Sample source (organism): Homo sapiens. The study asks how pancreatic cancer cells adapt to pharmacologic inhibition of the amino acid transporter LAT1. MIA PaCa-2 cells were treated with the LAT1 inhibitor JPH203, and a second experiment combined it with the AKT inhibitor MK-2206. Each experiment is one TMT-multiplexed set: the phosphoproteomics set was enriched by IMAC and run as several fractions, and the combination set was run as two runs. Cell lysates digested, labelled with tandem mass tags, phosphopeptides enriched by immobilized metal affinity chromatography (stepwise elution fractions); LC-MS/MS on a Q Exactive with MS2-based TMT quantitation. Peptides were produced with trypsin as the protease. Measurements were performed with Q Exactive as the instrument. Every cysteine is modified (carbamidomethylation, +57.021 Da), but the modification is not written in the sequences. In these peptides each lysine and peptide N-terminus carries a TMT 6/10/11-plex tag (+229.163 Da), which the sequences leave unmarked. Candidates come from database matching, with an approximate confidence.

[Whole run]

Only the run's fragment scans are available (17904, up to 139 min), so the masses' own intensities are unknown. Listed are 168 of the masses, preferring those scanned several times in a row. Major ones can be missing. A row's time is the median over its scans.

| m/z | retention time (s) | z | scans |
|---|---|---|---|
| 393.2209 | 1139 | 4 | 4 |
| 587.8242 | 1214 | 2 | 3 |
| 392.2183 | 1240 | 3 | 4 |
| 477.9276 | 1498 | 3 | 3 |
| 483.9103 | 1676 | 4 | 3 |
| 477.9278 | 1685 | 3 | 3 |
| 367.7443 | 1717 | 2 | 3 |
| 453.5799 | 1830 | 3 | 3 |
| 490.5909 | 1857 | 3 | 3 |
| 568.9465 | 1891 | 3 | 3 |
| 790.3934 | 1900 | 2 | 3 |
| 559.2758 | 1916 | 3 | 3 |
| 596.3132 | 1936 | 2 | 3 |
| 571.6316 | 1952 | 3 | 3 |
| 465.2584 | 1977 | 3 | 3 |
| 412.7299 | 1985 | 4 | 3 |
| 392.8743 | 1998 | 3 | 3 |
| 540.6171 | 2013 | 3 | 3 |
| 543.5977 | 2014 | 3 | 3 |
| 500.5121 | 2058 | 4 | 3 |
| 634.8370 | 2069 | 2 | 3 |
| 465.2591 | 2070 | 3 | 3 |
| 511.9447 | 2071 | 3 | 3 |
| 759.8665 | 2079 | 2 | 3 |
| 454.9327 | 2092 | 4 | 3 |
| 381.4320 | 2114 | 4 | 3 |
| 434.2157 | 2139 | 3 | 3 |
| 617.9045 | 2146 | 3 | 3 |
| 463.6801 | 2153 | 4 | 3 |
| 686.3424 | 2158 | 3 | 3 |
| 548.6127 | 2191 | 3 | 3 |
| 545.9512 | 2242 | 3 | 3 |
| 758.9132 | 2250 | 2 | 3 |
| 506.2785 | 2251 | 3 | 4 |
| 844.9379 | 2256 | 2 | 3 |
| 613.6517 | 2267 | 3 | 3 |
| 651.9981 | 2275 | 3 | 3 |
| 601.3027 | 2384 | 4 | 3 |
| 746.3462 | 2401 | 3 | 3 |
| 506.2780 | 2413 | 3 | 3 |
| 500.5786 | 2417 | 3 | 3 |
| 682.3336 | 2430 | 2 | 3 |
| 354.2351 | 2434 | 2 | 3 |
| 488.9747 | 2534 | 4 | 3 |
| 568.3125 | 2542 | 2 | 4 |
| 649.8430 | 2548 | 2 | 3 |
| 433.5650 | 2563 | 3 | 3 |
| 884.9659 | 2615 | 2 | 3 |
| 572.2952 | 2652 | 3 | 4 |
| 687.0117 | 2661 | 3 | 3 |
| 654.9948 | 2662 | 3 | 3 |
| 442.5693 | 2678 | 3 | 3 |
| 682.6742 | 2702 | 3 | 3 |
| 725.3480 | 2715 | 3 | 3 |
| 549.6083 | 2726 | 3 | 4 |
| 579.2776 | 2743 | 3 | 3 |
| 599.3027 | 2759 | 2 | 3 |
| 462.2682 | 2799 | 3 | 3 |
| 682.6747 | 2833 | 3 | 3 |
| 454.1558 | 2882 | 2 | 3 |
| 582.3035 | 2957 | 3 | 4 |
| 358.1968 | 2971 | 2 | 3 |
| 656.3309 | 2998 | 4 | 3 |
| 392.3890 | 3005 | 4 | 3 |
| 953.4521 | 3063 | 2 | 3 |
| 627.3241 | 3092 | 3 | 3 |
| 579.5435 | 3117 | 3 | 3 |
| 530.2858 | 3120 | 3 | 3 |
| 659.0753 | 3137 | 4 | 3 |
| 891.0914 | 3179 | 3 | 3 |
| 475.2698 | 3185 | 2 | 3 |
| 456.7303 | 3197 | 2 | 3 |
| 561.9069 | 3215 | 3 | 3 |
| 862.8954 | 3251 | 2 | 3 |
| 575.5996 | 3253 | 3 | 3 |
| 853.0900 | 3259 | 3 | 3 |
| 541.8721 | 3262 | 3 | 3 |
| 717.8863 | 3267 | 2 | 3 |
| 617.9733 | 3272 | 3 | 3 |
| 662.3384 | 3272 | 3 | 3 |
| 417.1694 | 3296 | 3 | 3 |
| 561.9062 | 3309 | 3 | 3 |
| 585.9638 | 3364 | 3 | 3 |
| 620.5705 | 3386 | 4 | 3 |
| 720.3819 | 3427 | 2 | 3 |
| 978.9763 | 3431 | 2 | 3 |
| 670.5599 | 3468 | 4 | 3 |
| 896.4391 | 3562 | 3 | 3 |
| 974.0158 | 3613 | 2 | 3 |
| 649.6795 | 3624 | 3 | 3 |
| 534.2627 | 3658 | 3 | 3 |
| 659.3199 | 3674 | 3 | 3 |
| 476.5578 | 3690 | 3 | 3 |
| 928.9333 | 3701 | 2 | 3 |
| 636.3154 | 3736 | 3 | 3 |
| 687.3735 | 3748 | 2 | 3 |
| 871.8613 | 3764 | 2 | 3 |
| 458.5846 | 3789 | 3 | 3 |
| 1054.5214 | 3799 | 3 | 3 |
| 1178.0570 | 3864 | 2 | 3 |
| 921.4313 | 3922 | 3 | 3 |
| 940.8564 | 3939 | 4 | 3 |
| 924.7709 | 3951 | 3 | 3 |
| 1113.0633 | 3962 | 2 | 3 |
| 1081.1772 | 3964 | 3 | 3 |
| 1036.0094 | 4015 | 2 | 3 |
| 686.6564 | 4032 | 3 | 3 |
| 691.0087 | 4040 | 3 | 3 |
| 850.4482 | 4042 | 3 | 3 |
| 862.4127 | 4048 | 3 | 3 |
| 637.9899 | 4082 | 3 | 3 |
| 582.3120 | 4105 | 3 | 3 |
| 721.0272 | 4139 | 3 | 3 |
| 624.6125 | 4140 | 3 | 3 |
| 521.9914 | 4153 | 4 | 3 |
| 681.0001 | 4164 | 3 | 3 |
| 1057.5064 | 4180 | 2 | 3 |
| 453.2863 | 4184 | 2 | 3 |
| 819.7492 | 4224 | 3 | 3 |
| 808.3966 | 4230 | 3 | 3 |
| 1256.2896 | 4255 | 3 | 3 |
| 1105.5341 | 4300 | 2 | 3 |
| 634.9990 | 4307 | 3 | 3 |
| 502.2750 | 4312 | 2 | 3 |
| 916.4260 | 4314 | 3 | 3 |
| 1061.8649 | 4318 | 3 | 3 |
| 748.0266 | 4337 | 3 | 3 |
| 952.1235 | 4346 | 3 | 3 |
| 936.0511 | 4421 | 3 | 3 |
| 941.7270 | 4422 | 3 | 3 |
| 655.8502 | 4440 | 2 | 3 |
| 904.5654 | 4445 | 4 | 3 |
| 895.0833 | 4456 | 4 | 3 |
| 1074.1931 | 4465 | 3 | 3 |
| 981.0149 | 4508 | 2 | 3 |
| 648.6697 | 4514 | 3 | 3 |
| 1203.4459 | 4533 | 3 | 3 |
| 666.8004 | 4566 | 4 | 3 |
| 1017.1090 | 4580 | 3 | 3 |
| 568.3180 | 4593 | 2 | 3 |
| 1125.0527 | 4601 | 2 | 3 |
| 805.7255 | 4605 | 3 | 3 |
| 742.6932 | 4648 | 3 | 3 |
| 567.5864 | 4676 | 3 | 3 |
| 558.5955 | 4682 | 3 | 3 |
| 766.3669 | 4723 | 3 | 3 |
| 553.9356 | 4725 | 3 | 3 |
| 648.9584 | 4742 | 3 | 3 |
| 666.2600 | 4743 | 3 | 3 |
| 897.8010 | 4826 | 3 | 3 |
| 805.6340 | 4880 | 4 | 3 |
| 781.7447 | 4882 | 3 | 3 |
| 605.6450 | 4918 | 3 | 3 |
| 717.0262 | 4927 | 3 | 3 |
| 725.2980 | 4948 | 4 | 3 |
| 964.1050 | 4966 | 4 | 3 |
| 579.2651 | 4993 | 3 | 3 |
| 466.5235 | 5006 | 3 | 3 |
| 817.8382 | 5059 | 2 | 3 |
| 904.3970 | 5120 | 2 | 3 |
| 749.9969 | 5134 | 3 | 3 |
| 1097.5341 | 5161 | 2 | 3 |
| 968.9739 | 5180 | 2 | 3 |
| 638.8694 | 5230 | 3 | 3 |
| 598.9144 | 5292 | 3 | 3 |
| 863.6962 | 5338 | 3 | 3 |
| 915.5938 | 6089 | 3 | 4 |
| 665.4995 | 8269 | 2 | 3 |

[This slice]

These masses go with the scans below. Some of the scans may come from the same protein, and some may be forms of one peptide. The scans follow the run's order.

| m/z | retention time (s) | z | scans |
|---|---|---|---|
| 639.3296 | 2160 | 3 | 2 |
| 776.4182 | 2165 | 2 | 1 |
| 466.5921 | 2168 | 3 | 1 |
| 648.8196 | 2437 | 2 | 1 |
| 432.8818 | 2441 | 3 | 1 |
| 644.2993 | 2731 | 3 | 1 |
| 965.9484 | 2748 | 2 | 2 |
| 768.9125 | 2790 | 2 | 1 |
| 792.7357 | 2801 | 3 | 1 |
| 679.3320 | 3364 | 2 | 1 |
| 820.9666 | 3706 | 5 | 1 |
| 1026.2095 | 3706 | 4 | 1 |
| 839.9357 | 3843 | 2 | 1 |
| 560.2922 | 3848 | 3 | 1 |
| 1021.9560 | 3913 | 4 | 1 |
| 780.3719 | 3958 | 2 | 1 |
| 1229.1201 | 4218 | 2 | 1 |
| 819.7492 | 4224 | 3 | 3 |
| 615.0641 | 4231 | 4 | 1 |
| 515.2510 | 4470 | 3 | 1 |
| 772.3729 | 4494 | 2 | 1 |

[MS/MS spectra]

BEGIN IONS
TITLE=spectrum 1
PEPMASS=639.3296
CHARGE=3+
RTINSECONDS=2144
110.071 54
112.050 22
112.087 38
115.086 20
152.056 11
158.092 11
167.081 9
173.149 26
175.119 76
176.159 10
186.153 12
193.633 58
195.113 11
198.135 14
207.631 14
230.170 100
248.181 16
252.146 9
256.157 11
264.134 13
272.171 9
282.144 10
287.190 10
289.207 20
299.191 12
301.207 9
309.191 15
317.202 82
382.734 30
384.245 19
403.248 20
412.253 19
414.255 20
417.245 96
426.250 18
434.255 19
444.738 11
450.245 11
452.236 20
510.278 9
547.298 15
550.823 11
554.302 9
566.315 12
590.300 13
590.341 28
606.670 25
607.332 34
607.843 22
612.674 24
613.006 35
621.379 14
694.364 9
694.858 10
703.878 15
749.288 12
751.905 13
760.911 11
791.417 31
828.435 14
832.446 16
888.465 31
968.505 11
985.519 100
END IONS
Proposed peptide: SPPPRS(+79.97)PPPSPPTHR
Chance of being right: 99%
Close rivals: none in contention
From: Nuclear envelope pore membrane protein POM 121 (POM121, Q96HA1)
Annotated peaks:
m/z 175.119: y1
m/z 510.278: y4
m/z 607.332: y5
m/z 694.364: y6
m/z 791.417: y7
m/z 888.465: y8
m/z 444.738: y8++
m/z 985.519: y9
m/z 317.202: b1
m/z 414.255: b2
m/z 382.734: b5++
m/z 158.092: y1-NH3
m/z 590.300: y5-NH3
m/z 417.245: b6-H3PO4++
m/z 289.207: a1
m/z 606.670: p-H3PO4+++
m/z 195.113: internal PP
m/z 264.134: internal PPS-H2O
m/z 282.144: internal PPS
m/z 110.071: imm(H)
m/z 112.087: imm(R-NH3)
m/z 230.170: intact tag

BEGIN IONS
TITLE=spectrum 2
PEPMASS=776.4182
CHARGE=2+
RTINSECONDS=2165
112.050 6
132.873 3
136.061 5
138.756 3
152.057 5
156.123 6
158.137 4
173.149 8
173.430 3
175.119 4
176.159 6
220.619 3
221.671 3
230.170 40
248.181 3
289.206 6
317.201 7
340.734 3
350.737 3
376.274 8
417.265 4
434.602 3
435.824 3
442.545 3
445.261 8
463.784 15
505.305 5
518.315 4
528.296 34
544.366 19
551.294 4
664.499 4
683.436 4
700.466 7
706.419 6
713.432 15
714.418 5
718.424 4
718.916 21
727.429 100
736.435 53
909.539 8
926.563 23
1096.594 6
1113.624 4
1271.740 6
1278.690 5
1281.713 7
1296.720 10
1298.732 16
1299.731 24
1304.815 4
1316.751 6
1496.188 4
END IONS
Proposed peptide: SQT(+79.97)PERPAK
Chance of being right: 99%
Close rivals: none in contention
From: Nuclear envelope pore membrane protein POM 121 (POM121, Q96HA1) (or a close relative)
Annotated peaks:
m/z 376.274: y1
m/z 544.366: y3
m/z 700.466: y4
m/z 350.737: y4++
m/z 926.563: y6
m/z 463.784: y6++
m/z 317.201: b1
m/z 445.261: b2
m/z 683.436: y4-NH3
m/z 909.539: y6-NH3
m/z 505.305: y7-H3PO4++
m/z 528.296: b3-H3PO4
m/z 289.206: a1
m/z 417.265: a2
m/z 727.429: p-H3PO4++
m/z 551.294: internal PERPA
m/z 230.170: intact tag

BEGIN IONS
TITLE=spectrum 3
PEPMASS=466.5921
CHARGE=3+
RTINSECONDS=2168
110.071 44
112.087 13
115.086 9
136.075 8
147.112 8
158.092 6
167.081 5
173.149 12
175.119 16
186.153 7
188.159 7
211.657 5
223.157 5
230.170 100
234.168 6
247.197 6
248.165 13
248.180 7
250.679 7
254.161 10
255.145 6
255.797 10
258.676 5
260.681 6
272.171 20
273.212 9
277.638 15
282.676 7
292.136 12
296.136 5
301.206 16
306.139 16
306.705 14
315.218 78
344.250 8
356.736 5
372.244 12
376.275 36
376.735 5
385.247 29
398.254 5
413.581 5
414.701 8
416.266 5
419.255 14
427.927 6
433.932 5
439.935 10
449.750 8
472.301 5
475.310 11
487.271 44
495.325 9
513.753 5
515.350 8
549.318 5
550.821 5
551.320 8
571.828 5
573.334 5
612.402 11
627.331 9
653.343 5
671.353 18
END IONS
Proposed peptide: AADTT(+79.97)PRK
Chance of being right: 95%
Close rivals: none in contention
From: Nuclear envelope pore membrane protein POM 121 (POM121, Q96HA1) (or a close relative)
Annotated peaks:
m/z 376.275: y1
m/z 315.218: y3++
m/z 301.206: b1
m/z 372.244: b2
m/z 487.271: b3
m/z 515.350: y2-NH3
m/z 612.402: y3-NH3
m/z 306.705: y3-NH3++
m/z 356.736: y4-H3PO4++
m/z 671.353: b5-H3PO4
m/z 273.212: a1
m/z 344.250: a2
m/z 433.932: p-H3PO4+++
m/z 112.087: imm(R-NH3)
m/z 230.170: intact tag

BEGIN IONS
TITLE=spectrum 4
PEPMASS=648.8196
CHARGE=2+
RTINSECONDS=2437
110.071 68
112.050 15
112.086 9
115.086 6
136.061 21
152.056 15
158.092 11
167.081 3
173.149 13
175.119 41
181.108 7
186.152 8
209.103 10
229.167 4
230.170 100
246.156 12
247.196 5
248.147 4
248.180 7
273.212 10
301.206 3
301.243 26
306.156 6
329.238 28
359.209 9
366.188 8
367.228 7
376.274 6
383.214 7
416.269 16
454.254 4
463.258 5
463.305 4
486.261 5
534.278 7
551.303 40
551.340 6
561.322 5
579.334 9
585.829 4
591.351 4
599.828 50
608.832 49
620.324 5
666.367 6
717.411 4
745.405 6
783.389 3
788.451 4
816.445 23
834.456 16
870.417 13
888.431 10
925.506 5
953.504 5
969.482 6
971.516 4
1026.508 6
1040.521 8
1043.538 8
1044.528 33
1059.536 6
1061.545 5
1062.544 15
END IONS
Proposed peptide: VSYS(+79.97)PAHAR
Chance of being right: 99%
Close rivals: none in contention
From: Endothelial transcription factor GATA-2 (GATA2, P23769)
Annotated peaks:
m/z 175.119: y1
m/z 246.156: y2
m/z 383.214: y3
m/z 454.254: y4
m/z 551.303: y5
m/z 329.238: b1
m/z 416.269: b2
m/z 579.334: b3
m/z 158.092: y1-NH3
m/z 366.188: y3-NH3
m/z 534.278: y5-NH3
m/z 620.324: y6-H3PO4
m/z 783.389: y7-H3PO4
m/z 870.417: y8-H3PO4
m/z 561.322: b3-H2O
m/z 745.405: b5-H3PO4
m/z 816.445: b6-H3PO4
m/z 953.504: b7-H3PO4
m/z 301.243: a1
m/z 551.340: a3
m/z 599.828: p-H3PO4++
m/z 181.108: internal AH-CO
m/z 209.103: internal AH
m/z 306.156: internal PAH
m/z 110.071: imm(H)
m/z 112.086: imm(R-NH3)
m/z 230.170: intact tag

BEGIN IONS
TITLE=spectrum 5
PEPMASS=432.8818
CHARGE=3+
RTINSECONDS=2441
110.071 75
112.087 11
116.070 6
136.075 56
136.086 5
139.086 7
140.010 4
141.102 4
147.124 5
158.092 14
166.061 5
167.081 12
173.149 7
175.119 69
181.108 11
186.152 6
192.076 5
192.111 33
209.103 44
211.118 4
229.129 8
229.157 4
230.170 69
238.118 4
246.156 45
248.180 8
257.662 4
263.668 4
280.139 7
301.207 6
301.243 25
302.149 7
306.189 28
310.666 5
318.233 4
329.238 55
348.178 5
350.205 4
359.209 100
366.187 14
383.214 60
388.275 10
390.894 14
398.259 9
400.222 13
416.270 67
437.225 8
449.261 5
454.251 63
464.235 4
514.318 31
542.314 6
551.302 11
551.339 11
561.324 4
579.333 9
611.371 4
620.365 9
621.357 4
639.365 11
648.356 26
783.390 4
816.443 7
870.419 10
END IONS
The same neutral mass as scan 4, at another charge and at about the same time. Shared peaks include that scan's b1, b2, b3, y1, y2, y3, y4 and y5.
Proposed peptide: VSYS(+79.97)PAHAR
Chance of being right: 99%
Close rivals: none in contention
From: Endothelial transcription factor GATA-2 (GATA2, P23769)
Annotated peaks:
m/z 175.119: y1
m/z 246.156: y2
m/z 383.214: y3
m/z 192.111: y3++
m/z 454.251: y4
m/z 551.302: y5
m/z 329.238: b1
m/z 416.270: b2
m/z 579.333: b3
m/z 158.092: y1-NH3
m/z 229.129: y2-NH3
m/z 366.187: y3-NH3
m/z 437.225: y4-NH3
m/z 310.666: y6-H3PO4++
m/z 783.390: y7-H3PO4
m/z 870.419: y8-H3PO4
m/z 398.259: b2-H2O
m/z 561.324: b3-H2O
m/z 648.356: b4-H3PO4
m/z 816.443: b6-H3PO4
m/z 301.243: a1
m/z 388.275: a2
m/z 551.339: a3
m/z 400.222: p-H3PO4+++
m/z 181.108: internal AH-CO
m/z 209.103: internal AH
m/z 280.139: internal AHA
m/z 110.071: imm(H)
m/z 112.087: imm(R-NH3)
m/z 136.075: imm(Y)
m/z 230.170: intact tag

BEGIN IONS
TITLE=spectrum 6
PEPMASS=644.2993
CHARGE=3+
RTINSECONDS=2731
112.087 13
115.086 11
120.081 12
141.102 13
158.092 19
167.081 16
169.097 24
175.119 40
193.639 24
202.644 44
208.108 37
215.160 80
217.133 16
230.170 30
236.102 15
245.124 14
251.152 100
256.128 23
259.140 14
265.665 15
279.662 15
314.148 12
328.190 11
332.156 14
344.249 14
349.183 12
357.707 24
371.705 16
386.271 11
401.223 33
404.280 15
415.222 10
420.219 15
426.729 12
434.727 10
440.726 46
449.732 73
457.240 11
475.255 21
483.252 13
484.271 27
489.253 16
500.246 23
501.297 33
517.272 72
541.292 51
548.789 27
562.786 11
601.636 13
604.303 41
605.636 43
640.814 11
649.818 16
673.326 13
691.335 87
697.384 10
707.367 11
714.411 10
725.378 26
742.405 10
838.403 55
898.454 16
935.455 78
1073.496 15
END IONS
Proposed peptide: RN(+0.98)GPS(+79.97)SSPFSSPASSR
Chance of being right: 90%
Close rivals: none in contention
From: Nuclear envelope pore membrane protein POM 121 (POM121, Q96HA1) (or a close relative)
Annotated peaks:
m/z 175.119: y1
m/z 349.183: y3
m/z 420.219: y4
m/z 517.272: y5
m/z 259.140: y5++
m/z 604.303: y6
m/z 691.335: y7
m/z 838.403: y8
m/z 935.455: y9
m/z 386.271: b1
m/z 193.639: b1++
m/z 501.297: b2
m/z 251.152: b2++
m/z 279.662: b3++
m/z 328.190: b4++
m/z 158.092: y1-NH3
m/z 245.124: y2-NH3
m/z 332.156: y3-NH3
m/z 500.246: y5-NH3
m/z 673.326: y7-H2O
m/z 484.271: b2-NH3
m/z 541.292: b3-NH3
m/z 898.454: b7-H3PO4
m/z 449.732: b7-H3PO4++
m/z 141.102: internal PA-CO
m/z 169.097: internal PA
m/z 256.128: internal SPA
m/z 112.087: imm(R-NH3)
m/z 120.081: imm(F)
m/z 230.170: intact tag

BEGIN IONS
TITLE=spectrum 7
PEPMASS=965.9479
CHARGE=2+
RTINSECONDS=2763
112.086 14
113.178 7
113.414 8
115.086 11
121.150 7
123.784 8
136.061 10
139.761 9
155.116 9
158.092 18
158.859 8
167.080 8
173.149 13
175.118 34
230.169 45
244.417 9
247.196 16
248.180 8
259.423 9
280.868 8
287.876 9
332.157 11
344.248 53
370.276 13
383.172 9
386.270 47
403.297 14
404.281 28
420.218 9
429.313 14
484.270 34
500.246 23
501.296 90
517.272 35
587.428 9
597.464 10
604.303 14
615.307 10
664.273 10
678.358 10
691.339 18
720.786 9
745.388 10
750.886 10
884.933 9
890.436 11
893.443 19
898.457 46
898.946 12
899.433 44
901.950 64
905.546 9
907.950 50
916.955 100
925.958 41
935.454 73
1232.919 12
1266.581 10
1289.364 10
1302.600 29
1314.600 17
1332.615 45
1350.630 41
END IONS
The same neutral mass as scan 6, in a different charge state. The peaks in common include scan 6's b1, b2, y1, y4, y5, y6, y7 and y9.
Proposed peptide: RN(+0.98)GPS(+79.97)SSPFSSPASSR
Chance of being right: 90%
Close rivals: none in contention
From: Nuclear envelope pore membrane protein POM 121 (POM121, Q96HA1) (or a close relative)
Annotated peaks:
m/z 175.118: y1
m/z 420.218: y4
m/z 517.272: y5
m/z 604.303: y6
m/z 691.339: y7
m/z 935.454: y9
m/z 386.270: b1
m/z 501.296: b2
m/z 158.092: y1-NH3
m/z 332.157: y3-NH3
m/z 500.246: y5-NH3
m/z 1332.615: y14-H3PO4
m/z 484.270: b2-NH3
m/z 898.457: b7-H3PO4
m/z 615.307: b10-H3PO4++
m/z 916.955: p-H3PO4++
m/z 112.086: imm(R-NH3)
m/z 230.169: intact tag

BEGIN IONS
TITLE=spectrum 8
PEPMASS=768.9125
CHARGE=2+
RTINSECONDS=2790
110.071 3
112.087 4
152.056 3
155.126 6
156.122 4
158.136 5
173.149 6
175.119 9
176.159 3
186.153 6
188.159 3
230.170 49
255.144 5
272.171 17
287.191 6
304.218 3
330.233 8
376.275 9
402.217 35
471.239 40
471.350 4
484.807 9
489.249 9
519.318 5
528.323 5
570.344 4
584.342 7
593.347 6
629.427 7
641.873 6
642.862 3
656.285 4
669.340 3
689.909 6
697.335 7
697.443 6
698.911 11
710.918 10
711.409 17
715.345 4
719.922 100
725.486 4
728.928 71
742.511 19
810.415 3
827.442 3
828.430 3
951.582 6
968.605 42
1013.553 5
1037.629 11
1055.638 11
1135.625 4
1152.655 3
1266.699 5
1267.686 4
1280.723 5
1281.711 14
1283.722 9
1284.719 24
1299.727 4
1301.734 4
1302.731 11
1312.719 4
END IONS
Proposed peptide: GDS(+79.97)PELKPR
Chance of being right: 99%
Close rivals: none in contention
From: Disabled homolog 2-interacting protein (DAB2IP, Q5VWQ8)
Annotated peaks:
m/z 175.119: y1
m/z 272.171: y2
m/z 629.427: y3
m/z 742.511: y4
m/z 968.605: y6
m/z 484.807: y6++
m/z 287.191: b1
m/z 402.217: b2
m/z 255.144: y2-NH3
m/z 725.486: y4-NH3
m/z 951.582: y6-NH3
m/z 1037.629: y7-H3PO4
m/z 519.318: y7-H3PO4++
m/z 1152.655: y8-H3PO4
m/z 471.239: b3-H3PO4
m/z 697.335: b5-H3PO4
m/z 810.415: b6-H3PO4
m/z 584.342: b7-H3PO4++
m/z 719.922: p-H3PO4++
m/z 471.350: internal LK
m/z 697.443: internal PELK
m/z 112.087: imm(R-NH3)
m/z 230.170: intact tag

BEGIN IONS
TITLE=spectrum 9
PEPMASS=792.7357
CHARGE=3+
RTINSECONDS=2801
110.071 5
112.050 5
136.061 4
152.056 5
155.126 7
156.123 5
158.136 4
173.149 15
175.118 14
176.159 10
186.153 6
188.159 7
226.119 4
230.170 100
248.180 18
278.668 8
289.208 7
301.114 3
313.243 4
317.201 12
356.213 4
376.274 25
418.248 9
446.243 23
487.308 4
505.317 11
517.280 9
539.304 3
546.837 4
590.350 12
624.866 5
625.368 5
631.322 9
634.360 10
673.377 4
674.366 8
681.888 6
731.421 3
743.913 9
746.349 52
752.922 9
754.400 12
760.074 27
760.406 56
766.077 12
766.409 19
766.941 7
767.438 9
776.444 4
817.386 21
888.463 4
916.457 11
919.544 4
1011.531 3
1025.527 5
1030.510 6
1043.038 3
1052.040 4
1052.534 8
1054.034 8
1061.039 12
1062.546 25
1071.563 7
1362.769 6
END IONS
Proposed peptide: SEANDAVNS(+79.97)STKEEK
Chance of being right: 75%
Close rivals: SEANDAVNSS(+79.97)TKEEK, probability 20%
Localization is not certain.
From: Protein CASC3 (CASC3, O15234)
Annotated peaks (first sequence):
m/z 376.274: y1
m/z 505.317: y2
m/z 634.360: y3
m/z 546.837: y5++
m/z 590.350: y6++
m/z 317.201: b1
m/z 446.243: b2
m/z 517.280: b3
m/z 631.322: b4
m/z 746.349: b5
m/z 817.386: b6
m/z 916.457: b7
m/z 487.308: y2-H2O
m/z 624.866: y7-H3PO4++
m/z 1362.769: y8-H3PO4
m/z 681.888: y8-H3PO4++
m/z 731.421: y9-H3PO4++
m/z 766.941: y10-H3PO4++
m/z 289.208: a1
m/z 418.248: a2
m/z 888.463: a7
m/z 760.074: p-H3PO4+++
m/z 301.114: internal AND
m/z 230.170: intact tag
m/z 625.368: y7-H3PO4++ isotope
m/z 760.406: p-H3PO4+++ isotope
m/z 767.438: y10-H3PO4++ isotope

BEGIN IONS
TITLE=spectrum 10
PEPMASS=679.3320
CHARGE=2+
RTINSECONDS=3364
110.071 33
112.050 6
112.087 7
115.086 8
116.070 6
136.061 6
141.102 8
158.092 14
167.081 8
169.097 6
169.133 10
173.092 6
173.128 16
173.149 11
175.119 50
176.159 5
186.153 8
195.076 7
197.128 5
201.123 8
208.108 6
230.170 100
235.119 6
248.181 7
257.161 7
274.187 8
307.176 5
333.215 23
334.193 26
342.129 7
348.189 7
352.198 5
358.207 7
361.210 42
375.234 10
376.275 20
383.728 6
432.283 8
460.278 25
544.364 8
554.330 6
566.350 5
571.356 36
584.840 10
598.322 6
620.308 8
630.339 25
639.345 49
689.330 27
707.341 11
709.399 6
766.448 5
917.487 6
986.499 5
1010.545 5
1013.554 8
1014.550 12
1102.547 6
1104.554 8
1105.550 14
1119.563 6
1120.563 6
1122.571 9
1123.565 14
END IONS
Proposed peptide: MVCS(+79.97)PVTVR
Chance of being right: 99%
Close rivals: none in contention
From: Nuclear envelope pore membrane protein POM 121 (POM121, Q96HA1) (or a close relative)
Annotated peaks:
m/z 175.119: y1
m/z 274.187: y2
m/z 375.234: y3
m/z 571.356: y5
m/z 361.210: b1
m/z 460.278: b2
m/z 620.308: b3
m/z 158.092: y1-NH3
m/z 257.161: y2-NH3
m/z 358.207: y3-NH3
m/z 554.330: y5-NH3
m/z 689.330: b4-H3PO4
m/z 986.499: b7-H3PO4
m/z 333.215: a1
m/z 432.283: a2
m/z 630.339: p-H3PO4++
m/z 112.087: imm(R-NH3)
m/z 230.170: intact tag

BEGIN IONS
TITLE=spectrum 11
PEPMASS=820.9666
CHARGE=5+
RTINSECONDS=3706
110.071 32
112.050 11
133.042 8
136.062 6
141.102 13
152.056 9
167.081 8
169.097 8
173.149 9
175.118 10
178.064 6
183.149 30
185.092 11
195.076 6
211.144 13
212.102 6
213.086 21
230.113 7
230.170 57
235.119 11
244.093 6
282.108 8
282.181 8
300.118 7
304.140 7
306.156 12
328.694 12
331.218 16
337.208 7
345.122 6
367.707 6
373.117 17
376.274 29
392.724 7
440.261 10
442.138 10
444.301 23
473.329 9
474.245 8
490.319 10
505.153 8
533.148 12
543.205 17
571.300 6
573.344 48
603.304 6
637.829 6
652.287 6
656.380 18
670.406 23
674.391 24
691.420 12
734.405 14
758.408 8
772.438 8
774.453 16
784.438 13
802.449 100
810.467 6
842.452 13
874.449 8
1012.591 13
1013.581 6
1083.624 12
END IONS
Proposed peptide: TLETQPLAPDCCPSDQDPAPAHPS(+79.97)PHAS(+79.97)PM(+15.99)NK
Chance of being right: 80%
Close rivals: none in contention
From: Telomerase Cajal body protein 1 (WRAP53, Q9BUR4), if the peptide is right
Annotated peaks:
m/z 376.274: y1
m/z 490.319: y2
m/z 734.405: y4
m/z 367.707: y4++
m/z 331.218: b1
m/z 444.301: b2
m/z 573.344: b3
m/z 674.391: b4
m/z 802.449: b5
m/z 1012.591: b7
m/z 1083.624: b8
m/z 670.406: y4-CH4SO
m/z 656.380: b4-H2O
m/z 784.438: b5-H2O
m/z 774.453: a5
m/z 141.102: internal AP-CO
m/z 167.081: internal PS-H2O
m/z 169.097: internal AP
m/z 183.149: internal PL-CO
m/z 185.092: internal PS
m/z 211.144: internal PL
m/z 212.102: internal TQ-H2O
m/z 213.086: internal PD
m/z 230.113: internal TQ
m/z 235.119: internal HP
m/z 244.093: internal DQ
m/z 282.108: internal PSD-H2O
m/z 282.181: internal PLA
m/z 300.118: internal PSD
m/z 306.156: internal PAH
m/z 345.122: internal CPS
m/z 373.117: internal PDC
m/z 474.245: internal PAPAH
m/z 505.153: internal CCPS
m/z 533.148: internal PDCC
m/z 543.205: internal PSDQD
m/z 571.300: internal PAPAHP
m/z 110.071: imm(H)
m/z 133.042: imm(C(cam))
m/z 230.170: intact tag

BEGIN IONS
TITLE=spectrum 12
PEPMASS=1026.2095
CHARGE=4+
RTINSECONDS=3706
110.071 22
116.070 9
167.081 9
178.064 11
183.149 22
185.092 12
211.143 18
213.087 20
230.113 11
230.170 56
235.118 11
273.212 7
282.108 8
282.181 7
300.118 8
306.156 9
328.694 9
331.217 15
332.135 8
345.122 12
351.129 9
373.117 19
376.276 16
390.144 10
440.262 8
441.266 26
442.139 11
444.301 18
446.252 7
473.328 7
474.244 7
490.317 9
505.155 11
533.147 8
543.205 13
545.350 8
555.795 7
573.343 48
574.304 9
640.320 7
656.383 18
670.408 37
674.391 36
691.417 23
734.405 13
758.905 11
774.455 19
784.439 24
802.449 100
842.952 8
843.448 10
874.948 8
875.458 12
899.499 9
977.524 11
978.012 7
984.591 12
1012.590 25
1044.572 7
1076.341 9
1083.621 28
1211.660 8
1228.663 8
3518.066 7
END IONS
Proposed peptide: TLETQPLAPDCCPSDQDPAPAHPS(+79.97)PHAS(+79.97)PM(+15.99)NK selected as M+1
Chance of being right: 85%
Close rivals: none in contention
From: Telomerase Cajal body protein 1 (WRAP53, Q9BUR4)
Annotated peaks:
m/z 376.276: y1
m/z 490.317: y2
m/z 734.405: y4
m/z 331.217: b1
m/z 444.301: b2
m/z 573.343: b3
m/z 674.391: b4
m/z 802.449: b5
m/z 899.499: b6
m/z 1012.590: b7
m/z 1083.621: b8
m/z 670.408: y4-CH4SO
m/z 656.383: b4-H2O
m/z 784.439: b5-H2O
m/z 545.350: a3
m/z 774.455: a5
m/z 984.591: a7
m/z 282.108: internal PSD-H2O
m/z 282.181: internal PLA
m/z 300.118: internal PSD
m/z 306.156: internal PAH
m/z 345.122: internal CPS
m/z 373.117: internal PDC
m/z 474.244: internal PAPAH
m/z 505.155: internal CCPS
m/z 533.147: internal PDCC
m/z 543.205: internal PSDQD
m/z 110.071: imm(H)
m/z 230.170: intact tag

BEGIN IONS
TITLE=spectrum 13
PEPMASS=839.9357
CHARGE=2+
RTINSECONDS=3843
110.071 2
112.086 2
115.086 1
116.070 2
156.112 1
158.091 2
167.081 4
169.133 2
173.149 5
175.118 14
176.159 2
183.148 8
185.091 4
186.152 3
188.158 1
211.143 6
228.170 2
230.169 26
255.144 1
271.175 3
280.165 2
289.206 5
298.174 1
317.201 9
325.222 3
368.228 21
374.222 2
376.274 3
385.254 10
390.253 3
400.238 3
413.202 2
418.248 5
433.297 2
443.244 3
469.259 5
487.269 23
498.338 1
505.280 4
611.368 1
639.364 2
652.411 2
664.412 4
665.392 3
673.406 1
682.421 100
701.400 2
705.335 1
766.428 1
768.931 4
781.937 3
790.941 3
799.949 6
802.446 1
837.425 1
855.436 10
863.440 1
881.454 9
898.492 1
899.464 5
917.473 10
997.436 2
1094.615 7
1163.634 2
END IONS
Proposed peptide: STS(+79.97)PVTDPSIPIR
Chance of being right: 85%
Close rivals: STSPVT(+79.97)DPSIPIR, probability 10%
Localization is not certain.
From: ETS-related transcription factor Elf-4 (ELF4, Q99607)
Annotated peaks (first sequence):
m/z 175.118: y1
m/z 385.254: y3
m/z 498.338: y4
m/z 682.421: y6
m/z 898.492: y8
m/z 1094.615: y10
m/z 317.201: b1
m/z 418.248: b2
m/z 997.436: b7
m/z 158.091: y1-NH3
m/z 271.175: y2-NH3
m/z 368.228: y3-NH3
m/z 664.412: y6-H2O
m/z 665.392: y6-NH3
m/z 1163.634: y11-H3PO4
m/z 400.238: b2-H2O
m/z 487.269: b3-H3PO4
m/z 899.464: b7-H3PO4
m/z 289.206: a1
m/z 390.253: a2
m/z 790.941: p-H3PO4++
m/z 167.081: internal PS-H2O
m/z 183.148: internal IP-CO
m/z 185.091: internal PS
m/z 211.143: internal IP
m/z 280.165: internal PVT-H2O
m/z 298.174: internal PVT
m/z 413.202: internal PVTD
m/z 112.086: imm(R-NH3)
m/z 230.169: intact tag

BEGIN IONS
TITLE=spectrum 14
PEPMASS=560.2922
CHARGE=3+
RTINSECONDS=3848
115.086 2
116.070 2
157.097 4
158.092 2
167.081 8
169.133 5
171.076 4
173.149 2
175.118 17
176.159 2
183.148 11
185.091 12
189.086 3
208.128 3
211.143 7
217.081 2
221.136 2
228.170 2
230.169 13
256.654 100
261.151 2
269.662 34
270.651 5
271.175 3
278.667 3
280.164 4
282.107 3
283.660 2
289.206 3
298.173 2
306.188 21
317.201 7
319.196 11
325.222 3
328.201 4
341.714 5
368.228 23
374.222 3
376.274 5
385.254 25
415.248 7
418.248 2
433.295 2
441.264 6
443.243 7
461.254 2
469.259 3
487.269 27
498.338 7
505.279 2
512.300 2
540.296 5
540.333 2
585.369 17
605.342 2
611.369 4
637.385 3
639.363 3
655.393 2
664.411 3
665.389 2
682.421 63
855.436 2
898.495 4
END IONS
The same neutral mass as scan 13, in a different charge state and at about the same time. Shared peaks include scan 13's b1, b2, y1, y3, y4, y6 and y8.
Proposed peptide: STS(+79.97)PVTDPSIPIR
Chance of being right: 75%
Close rivals: STSPVT(+79.97)DPSIPIR, probability 20%
Localization is not certain.
From: ETS-related transcription factor Elf-4 (ELF4, Q99607)
Annotated peaks (first sequence):
m/z 175.118: y1
m/z 385.254: y3
m/z 498.338: y4
m/z 585.369: y5
m/z 682.421: y6
m/z 341.714: y6++
m/z 898.495: y8
m/z 317.201: b1
m/z 418.248: b2
m/z 158.092: y1-NH3
m/z 271.175: y2-NH3
m/z 368.228: y3-NH3
m/z 664.411: y6-H2O
m/z 665.389: y6-NH3
m/z 487.269: b3-H3PO4
m/z 289.206: a1
m/z 280.164: internal PVT-H2O
m/z 298.173: internal PVT
m/z 230.169: intact tag

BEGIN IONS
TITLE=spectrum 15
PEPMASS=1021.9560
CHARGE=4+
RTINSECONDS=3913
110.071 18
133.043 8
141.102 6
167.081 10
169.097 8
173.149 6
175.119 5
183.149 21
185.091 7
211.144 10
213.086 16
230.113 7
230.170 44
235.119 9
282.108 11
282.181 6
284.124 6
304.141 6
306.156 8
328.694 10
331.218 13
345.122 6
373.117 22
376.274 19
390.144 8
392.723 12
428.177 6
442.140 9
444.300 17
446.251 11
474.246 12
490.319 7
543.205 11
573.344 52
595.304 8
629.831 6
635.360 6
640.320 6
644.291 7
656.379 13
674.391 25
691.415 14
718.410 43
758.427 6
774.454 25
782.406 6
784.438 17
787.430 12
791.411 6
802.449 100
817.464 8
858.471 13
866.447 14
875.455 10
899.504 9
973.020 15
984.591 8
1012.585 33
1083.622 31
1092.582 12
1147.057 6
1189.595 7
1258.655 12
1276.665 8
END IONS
Proposed peptide: TLETQPLAPDCCPS(+79.97)DQDPAPAHPSPHAS(+79.97)PMNK
Chance of being right: 98%
Close rivals: none in contention
From: Telomerase Cajal body protein 1 (WRAP53, Q9BUR4)
Annotated peaks:
m/z 376.274: y1
m/z 490.319: y2
m/z 718.410: y4
m/z 331.218: b1
m/z 444.300: b2
m/z 573.344: b3
m/z 674.391: b4
m/z 802.449: b5
m/z 899.504: b6
m/z 1012.585: b7
m/z 1083.622: b8
m/z 787.430: y5-H3PO4
m/z 858.471: y6-H3PO4
m/z 1092.582: y8-H3PO4
m/z 1276.665: y10-H3PO4
m/z 791.411: y13-H3PO4++
m/z 875.455: y15-H3PO4++
m/z 656.379: b4-H2O
m/z 784.438: b5-H2O
m/z 774.454: a5
m/z 984.591: a7
m/z 141.102: internal AP-CO
m/z 167.081: internal PS-H2O
m/z 169.097: internal AP
m/z 183.149: internal PL-CO
m/z 185.091: internal PS
m/z 211.144: internal PL
m/z 213.086: internal PD
m/z 230.113: internal TQ
m/z 235.119: internal HP
m/z 282.181: internal PLA
m/z 284.124: internal APD
m/z 306.156: internal PAH
m/z 373.117: internal PDC
m/z 474.246: internal PAPAH
m/z 110.071: imm(H)
m/z 133.043: imm(C(cam))
m/z 230.170: intact tag

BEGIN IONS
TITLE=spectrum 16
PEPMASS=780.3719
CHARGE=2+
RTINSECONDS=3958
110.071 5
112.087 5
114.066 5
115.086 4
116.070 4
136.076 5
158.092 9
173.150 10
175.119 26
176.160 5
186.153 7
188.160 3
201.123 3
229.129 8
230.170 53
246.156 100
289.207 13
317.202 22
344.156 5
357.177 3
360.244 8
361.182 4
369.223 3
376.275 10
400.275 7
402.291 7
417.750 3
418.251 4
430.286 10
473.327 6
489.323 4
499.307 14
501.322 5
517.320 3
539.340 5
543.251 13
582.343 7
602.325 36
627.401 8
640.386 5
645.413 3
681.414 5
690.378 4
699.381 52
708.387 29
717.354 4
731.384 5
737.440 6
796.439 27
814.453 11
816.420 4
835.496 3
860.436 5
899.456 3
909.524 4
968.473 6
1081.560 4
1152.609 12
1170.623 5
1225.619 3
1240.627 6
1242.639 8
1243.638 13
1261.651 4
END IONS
Proposed peptide: SLS(+79.97)M(+15.99)VDLQDAR
Chance of being right: 99%
Close rivals: none in contention
From: Disabled homolog 2-interacting protein (DAB2IP, Q5VWQ8)
Annotated peaks:
m/z 175.119: y1
m/z 246.156: y2
m/z 361.182: y3
m/z 602.325: y5
m/z 717.354: y6
m/z 816.420: y7
m/z 317.202: b1
m/z 430.286: b2
m/z 158.092: y1-NH3
m/z 229.129: y2-NH3
m/z 344.156: y3-NH3
m/z 899.456: y8-CH4SO
m/z 499.307: b3-H3PO4
m/z 860.436: b6-H3PO4
m/z 289.207: a1
m/z 402.291: a2
m/z 731.384: p-H3PO4++
m/z 357.177: internal DLQ
m/z 112.087: imm(R-NH3)
m/z 230.170: intact tag

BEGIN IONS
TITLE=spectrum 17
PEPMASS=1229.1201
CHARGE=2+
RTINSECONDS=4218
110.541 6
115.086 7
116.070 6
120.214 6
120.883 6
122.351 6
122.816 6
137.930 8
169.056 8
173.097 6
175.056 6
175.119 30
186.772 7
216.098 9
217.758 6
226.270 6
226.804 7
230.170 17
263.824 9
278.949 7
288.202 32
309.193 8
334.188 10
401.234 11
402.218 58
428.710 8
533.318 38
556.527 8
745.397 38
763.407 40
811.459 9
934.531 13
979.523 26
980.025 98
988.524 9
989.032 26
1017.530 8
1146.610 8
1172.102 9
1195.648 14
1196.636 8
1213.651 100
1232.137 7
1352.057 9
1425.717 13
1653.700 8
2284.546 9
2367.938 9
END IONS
Proposed peptide: GDPPRLS(+79.97)PDPVAGSAVSQELR
Chance of being right: 90%
Close rivals: none in contention
From: Telomerase Cajal body protein 1 (WRAP53, Q9BUR4)
Annotated peaks:
m/z 175.119: y1
m/z 288.202: y2
m/z 1017.530: y10
m/z 1213.651: y12
m/z 1425.717: y14
m/z 402.218: b2
m/z 1195.648: y12-H2O
m/z 979.523: y19-H3PO4++
m/z 934.531: b7-H3PO4
m/z 1146.610: b9-H3PO4
m/z 216.098: internal AGS
m/z 230.170: intact tag

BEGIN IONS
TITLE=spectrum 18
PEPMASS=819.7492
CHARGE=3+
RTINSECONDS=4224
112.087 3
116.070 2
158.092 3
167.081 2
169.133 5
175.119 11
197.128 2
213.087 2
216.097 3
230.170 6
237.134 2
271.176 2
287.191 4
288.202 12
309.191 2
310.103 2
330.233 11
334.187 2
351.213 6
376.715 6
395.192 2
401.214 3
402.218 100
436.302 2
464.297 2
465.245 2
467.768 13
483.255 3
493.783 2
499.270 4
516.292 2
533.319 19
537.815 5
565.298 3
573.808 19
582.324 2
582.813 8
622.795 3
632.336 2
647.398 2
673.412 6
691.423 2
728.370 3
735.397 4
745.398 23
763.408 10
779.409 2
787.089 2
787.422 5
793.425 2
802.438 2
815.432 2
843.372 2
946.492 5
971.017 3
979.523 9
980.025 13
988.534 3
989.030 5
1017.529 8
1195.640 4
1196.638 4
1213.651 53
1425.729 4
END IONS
Same neutral mass as scan 17, at another charge and at about the same time. Shared peaks include that scan's b2, y1, y2, y10, y12 and y14.
Proposed peptide: GDPPRLS(+79.97)PDPVAGSAVSQELR
Chance of being right: 99%
Close rivals: none in contention
From: Telomerase Cajal body protein 1 (WRAP53, Q9BUR4)
Annotated peaks:
m/z 175.119: y1
m/z 288.202: y2
m/z 632.336: y5
m/z 802.438: y7
m/z 946.492: y9
m/z 1017.529: y10
m/z 1213.651: y12
m/z 1425.729: y14
m/z 287.191: b1
m/z 402.218: b2
m/z 499.270: b3
m/z 376.715: b5++
m/z 622.795: b9++
m/z 158.092: y1-NH3
m/z 271.176: y2-NH3
m/z 1195.640: y12-H2O
m/z 979.523: y19-H3PO4++
m/z 735.397: b5-NH3
m/z 467.768: b7-H3PO4++
m/z 516.292: b8-H3PO4++
m/z 573.808: b9-H3PO4++
m/z 779.409: b14-H3PO4++
m/z 787.089: p-H3PO4+++
m/z 169.133: internal PV-CO
m/z 197.128: internal PV
m/z 213.087: internal DP
m/z 216.097: internal SQ
m/z 351.213: internal PPR
m/z 464.297: internal PPRL
m/z 483.255: internal PVAGSA
m/z 112.087: imm(R-NH3)
m/z 230.170: intact tag
m/z 787.422: p-H3PO4+++ isotope
m/z 980.025: y19-H3PO4++ isotope
m/z 1196.638: y12-H2O isotope

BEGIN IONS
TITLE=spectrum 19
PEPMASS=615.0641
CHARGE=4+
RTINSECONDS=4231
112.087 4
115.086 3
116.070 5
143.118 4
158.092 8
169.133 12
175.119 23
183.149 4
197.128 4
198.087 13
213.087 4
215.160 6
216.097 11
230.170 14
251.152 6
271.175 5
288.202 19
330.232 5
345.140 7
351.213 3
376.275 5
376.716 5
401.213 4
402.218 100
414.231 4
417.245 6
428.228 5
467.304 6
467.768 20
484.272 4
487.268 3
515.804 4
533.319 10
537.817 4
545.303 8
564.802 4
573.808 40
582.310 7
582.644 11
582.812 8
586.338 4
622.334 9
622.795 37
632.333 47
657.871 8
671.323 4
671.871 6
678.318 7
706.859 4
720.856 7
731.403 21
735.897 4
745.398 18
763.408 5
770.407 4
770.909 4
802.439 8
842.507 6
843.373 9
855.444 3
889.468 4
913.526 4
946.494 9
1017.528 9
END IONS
The same neutral mass as scan 18, in a different charge state and at about the same time. The peaks in common include that scan's b5++, b9++, y1, y2, y5, y7, y9 and y10.
Proposed peptide: GDPPRLS(+79.97)PDPVAGSAVSQELR
Chance of being right: 99%
Close rivals: none in contention
From: Telomerase Cajal body protein 1 (WRAP53, Q9BUR4)
Annotated peaks:
m/z 175.119: y1
m/z 288.202: y2
m/z 417.245: y3
m/z 545.303: y4
m/z 632.333: y5
m/z 731.403: y6
m/z 802.439: y7
m/z 889.468: y8
m/z 946.494: y9
m/z 1017.528: y10
m/z 402.218: b2
m/z 376.716: b5++
m/z 622.795: b9++
m/z 671.323: b10++
m/z 720.856: b11++
m/z 158.092: y1-NH3
m/z 271.175: y2-NH3
m/z 467.768: b7-H3PO4++
m/z 573.808: b9-H3PO4++
m/z 622.334: b10-H3PO4++
m/z 671.871: b11-H3PO4++
m/z 735.897: b13-H3PO4++
m/z 169.133: internal PV-CO
m/z 197.128: internal PV
m/z 198.087: internal SQ-H2O
m/z 213.087: internal DP
m/z 216.097: internal SQ
m/z 345.140: internal SQE
m/z 351.213: internal PPR
m/z 112.087: imm(R-NH3)
m/z 230.170: intact tag

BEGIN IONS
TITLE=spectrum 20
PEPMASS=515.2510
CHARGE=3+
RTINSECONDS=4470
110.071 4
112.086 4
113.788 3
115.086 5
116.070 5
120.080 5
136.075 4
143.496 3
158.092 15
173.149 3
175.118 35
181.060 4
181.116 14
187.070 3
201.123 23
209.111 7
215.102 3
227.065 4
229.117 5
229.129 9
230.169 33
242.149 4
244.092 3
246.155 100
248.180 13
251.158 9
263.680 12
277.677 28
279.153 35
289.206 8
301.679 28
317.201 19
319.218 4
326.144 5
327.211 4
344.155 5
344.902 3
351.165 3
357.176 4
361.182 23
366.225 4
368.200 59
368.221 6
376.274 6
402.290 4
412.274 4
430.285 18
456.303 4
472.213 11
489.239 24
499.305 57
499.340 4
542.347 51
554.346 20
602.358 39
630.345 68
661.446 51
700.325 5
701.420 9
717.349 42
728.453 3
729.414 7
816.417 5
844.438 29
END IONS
Relative to scan 16, this peptide measures about 16.00 Da lighter. Shared peaks include that scan's b1, b2, y1, y2, y3, y6 and y7.
Proposed peptide: SLS(+79.97)MVDLQDAR
Chance of being right: 99%
Close rivals: none in contention
From: Disabled homolog 2-interacting protein (DAB2IP, Q5VWQ8)
Annotated peaks:
m/z 175.118: y1
m/z 246.155: y2
m/z 361.182: y3
m/z 489.239: y4
m/z 717.349: y6
m/z 816.417: y7
m/z 317.201: b1
m/z 430.285: b2
m/z 158.092: y1-NH3
m/z 229.129: y2-NH3
m/z 344.155: y3-NH3
m/z 472.213: y4-NH3
m/z 700.325: y6-NH3
m/z 412.274: b2-H2O
m/z 499.305: b3-H3PO4
m/z 630.345: b4-H3PO4
m/z 729.414: b5-H3PO4
m/z 844.438: b6-H3PO4
m/z 289.206: a1
m/z 402.290: a2
m/z 187.070: internal DA
m/z 201.123: internal DL-CO
m/z 215.102: internal VD
m/z 229.117: internal DL
m/z 242.149: internal LQ
m/z 244.092: internal QD
m/z 357.176: internal DLQ
m/z 112.086: imm(R-NH3)
m/z 230.169: intact tag

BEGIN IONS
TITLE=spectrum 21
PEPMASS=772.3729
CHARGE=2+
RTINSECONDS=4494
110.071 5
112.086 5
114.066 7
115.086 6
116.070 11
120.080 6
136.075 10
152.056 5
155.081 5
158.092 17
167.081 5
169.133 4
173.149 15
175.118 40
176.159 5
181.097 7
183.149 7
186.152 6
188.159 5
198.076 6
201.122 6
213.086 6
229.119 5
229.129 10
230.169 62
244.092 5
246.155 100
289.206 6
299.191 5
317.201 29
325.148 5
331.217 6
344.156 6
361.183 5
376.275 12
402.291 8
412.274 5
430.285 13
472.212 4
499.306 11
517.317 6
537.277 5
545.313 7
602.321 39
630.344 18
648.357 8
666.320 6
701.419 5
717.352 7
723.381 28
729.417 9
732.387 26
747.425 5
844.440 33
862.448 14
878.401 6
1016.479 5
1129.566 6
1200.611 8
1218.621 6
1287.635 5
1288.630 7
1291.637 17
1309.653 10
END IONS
Same neutral mass as scan 20, at another charge and at about the same time. The peaks in common include that scan's b1, b2, y1, y2, y3 and y6.
Proposed peptide: SLS(+79.97)MVDLQDAR
Chance of being right: 99%
Close rivals: none in contention
From: Disabled homolog 2-interacting protein (DAB2IP, Q5VWQ8)
Annotated peaks:
m/z 175.118: y1
m/z 246.155: y2
m/z 361.183: y3
m/z 602.321: y5
m/z 717.352: y6
m/z 317.201: b1
m/z 430.285: b2
m/z 158.092: y1-NH3
m/z 229.129: y2-NH3
m/z 344.156: y3-NH3
m/z 472.212: y4-NH3
m/z 1016.479: y9-H3PO4
m/z 1129.566: y10-H3PO4
m/z 412.274: b2-H2O
m/z 499.306: b3-H3PO4
m/z 630.344: b4-H3PO4
m/z 729.417: b5-H3PO4
m/z 844.440: b6-H3PO4
m/z 1200.611: b9-H3PO4
m/z 289.206: a1
m/z 402.291: a2
m/z 723.381: p-H3PO4++
m/z 201.122: internal DL-CO
m/z 229.119: internal DL
m/z 244.092: internal QD
m/z 112.086: imm(R-NH3)
m/z 230.169: intact tag

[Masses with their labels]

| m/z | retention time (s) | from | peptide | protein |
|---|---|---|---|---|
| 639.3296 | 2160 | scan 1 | SPPPRS(+79.97)PPPSPPTHR | POM121 |
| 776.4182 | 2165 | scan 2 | SQT(+79.97)PERPAK | POM121 (or a close relative) |
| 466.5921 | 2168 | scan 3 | AADTT(+79.97)PRK | POM121 (or a close relative) |
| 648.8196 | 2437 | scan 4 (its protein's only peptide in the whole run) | VSYS(+79.97)PAHAR | GATA2 (rests on one peptide) |
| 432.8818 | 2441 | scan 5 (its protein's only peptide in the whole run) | VSYS(+79.97)PAHAR | GATA2 (rests on one peptide) |
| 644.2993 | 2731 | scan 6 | RN(+0.98)GPS(+79.97)SSPFSSPASSR | POM121 (or a close relative) |
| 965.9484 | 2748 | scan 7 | RN(+0.98)GPS(+79.97)SSPFSSPASSR | POM121 (or a close relative) |
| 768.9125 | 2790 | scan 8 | GDS(+79.97)PELKPR | DAB2IP |
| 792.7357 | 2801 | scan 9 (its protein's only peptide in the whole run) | SEANDAVNS(+79.97)STKEEK (site uncertain) | CASC3 (rests on one peptide) |
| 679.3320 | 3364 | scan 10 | MVCS(+79.97)PVTVR | POM121 (or a close relative) |
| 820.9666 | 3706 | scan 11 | TLETQPLAPDCCPSDQDPAPAHPS(+79.97)PHAS(+79.97)PM(+15.99)NK (uncertain) | WRAP53, if the peptide is right |
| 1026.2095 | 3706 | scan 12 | TLETQPLAPDCCPSDQDPAPAHPS(+79.97)PHAS(+79.97)PM(+15.99)NK selected as M+1 | WRAP53 |
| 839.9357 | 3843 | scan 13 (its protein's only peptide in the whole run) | STS(+79.97)PVTDPSIPIR (site uncertain) | ELF4 (rests on one peptide) |
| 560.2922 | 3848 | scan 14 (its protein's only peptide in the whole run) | STS(+79.97)PVTDPSIPIR (site uncertain) | ELF4 (rests on one peptide) |
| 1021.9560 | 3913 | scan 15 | TLETQPLAPDCCPS(+79.97)DQDPAPAHPSPHAS(+79.97)PMNK | WRAP53 |
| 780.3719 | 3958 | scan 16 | SLS(+79.97)M(+15.99)VDLQDAR | DAB2IP |
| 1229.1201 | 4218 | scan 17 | GDPPRLS(+79.97)PDPVAGSAVSQELR | WRAP53 |
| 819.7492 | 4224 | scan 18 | GDPPRLS(+79.97)PDPVAGSAVSQELR | WRAP53 |
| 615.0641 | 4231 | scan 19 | GDPPRLS(+79.97)PDPVAGSAVSQELR | WRAP53 |
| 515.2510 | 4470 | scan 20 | SLS(+79.97)MVDLQDAR | DAB2IP |
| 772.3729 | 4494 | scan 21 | SLS(+79.97)MVDLQDAR | DAB2IP |

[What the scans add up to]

- Scans 1, 2, 3, 6, 7 and 10: 5 peptides of Nuclear envelope pore membrane protein POM 121 (POM121, Q96HA1). These scans cover residues 179-193, 266-274, 429-453 and 481-488 of its 1249 residues. 4 of the peptides could also come from a close relative.
- Scans 8, 16, 20 and 21: 2 peptides of Disabled homolog 2-interacting protein (DAB2IP, Q5VWQ8). These scans cover residues 745-755 and 976-984 of its 1189 residues.
- Scans 12, 15, 17, 18 and 19: 2 peptides of Telomerase Cajal body protein 1 (WRAP53, Q9BUR4). These scans cover residues 3-34 and 48-68 of its 548 residues. Scan 11 may belong here too.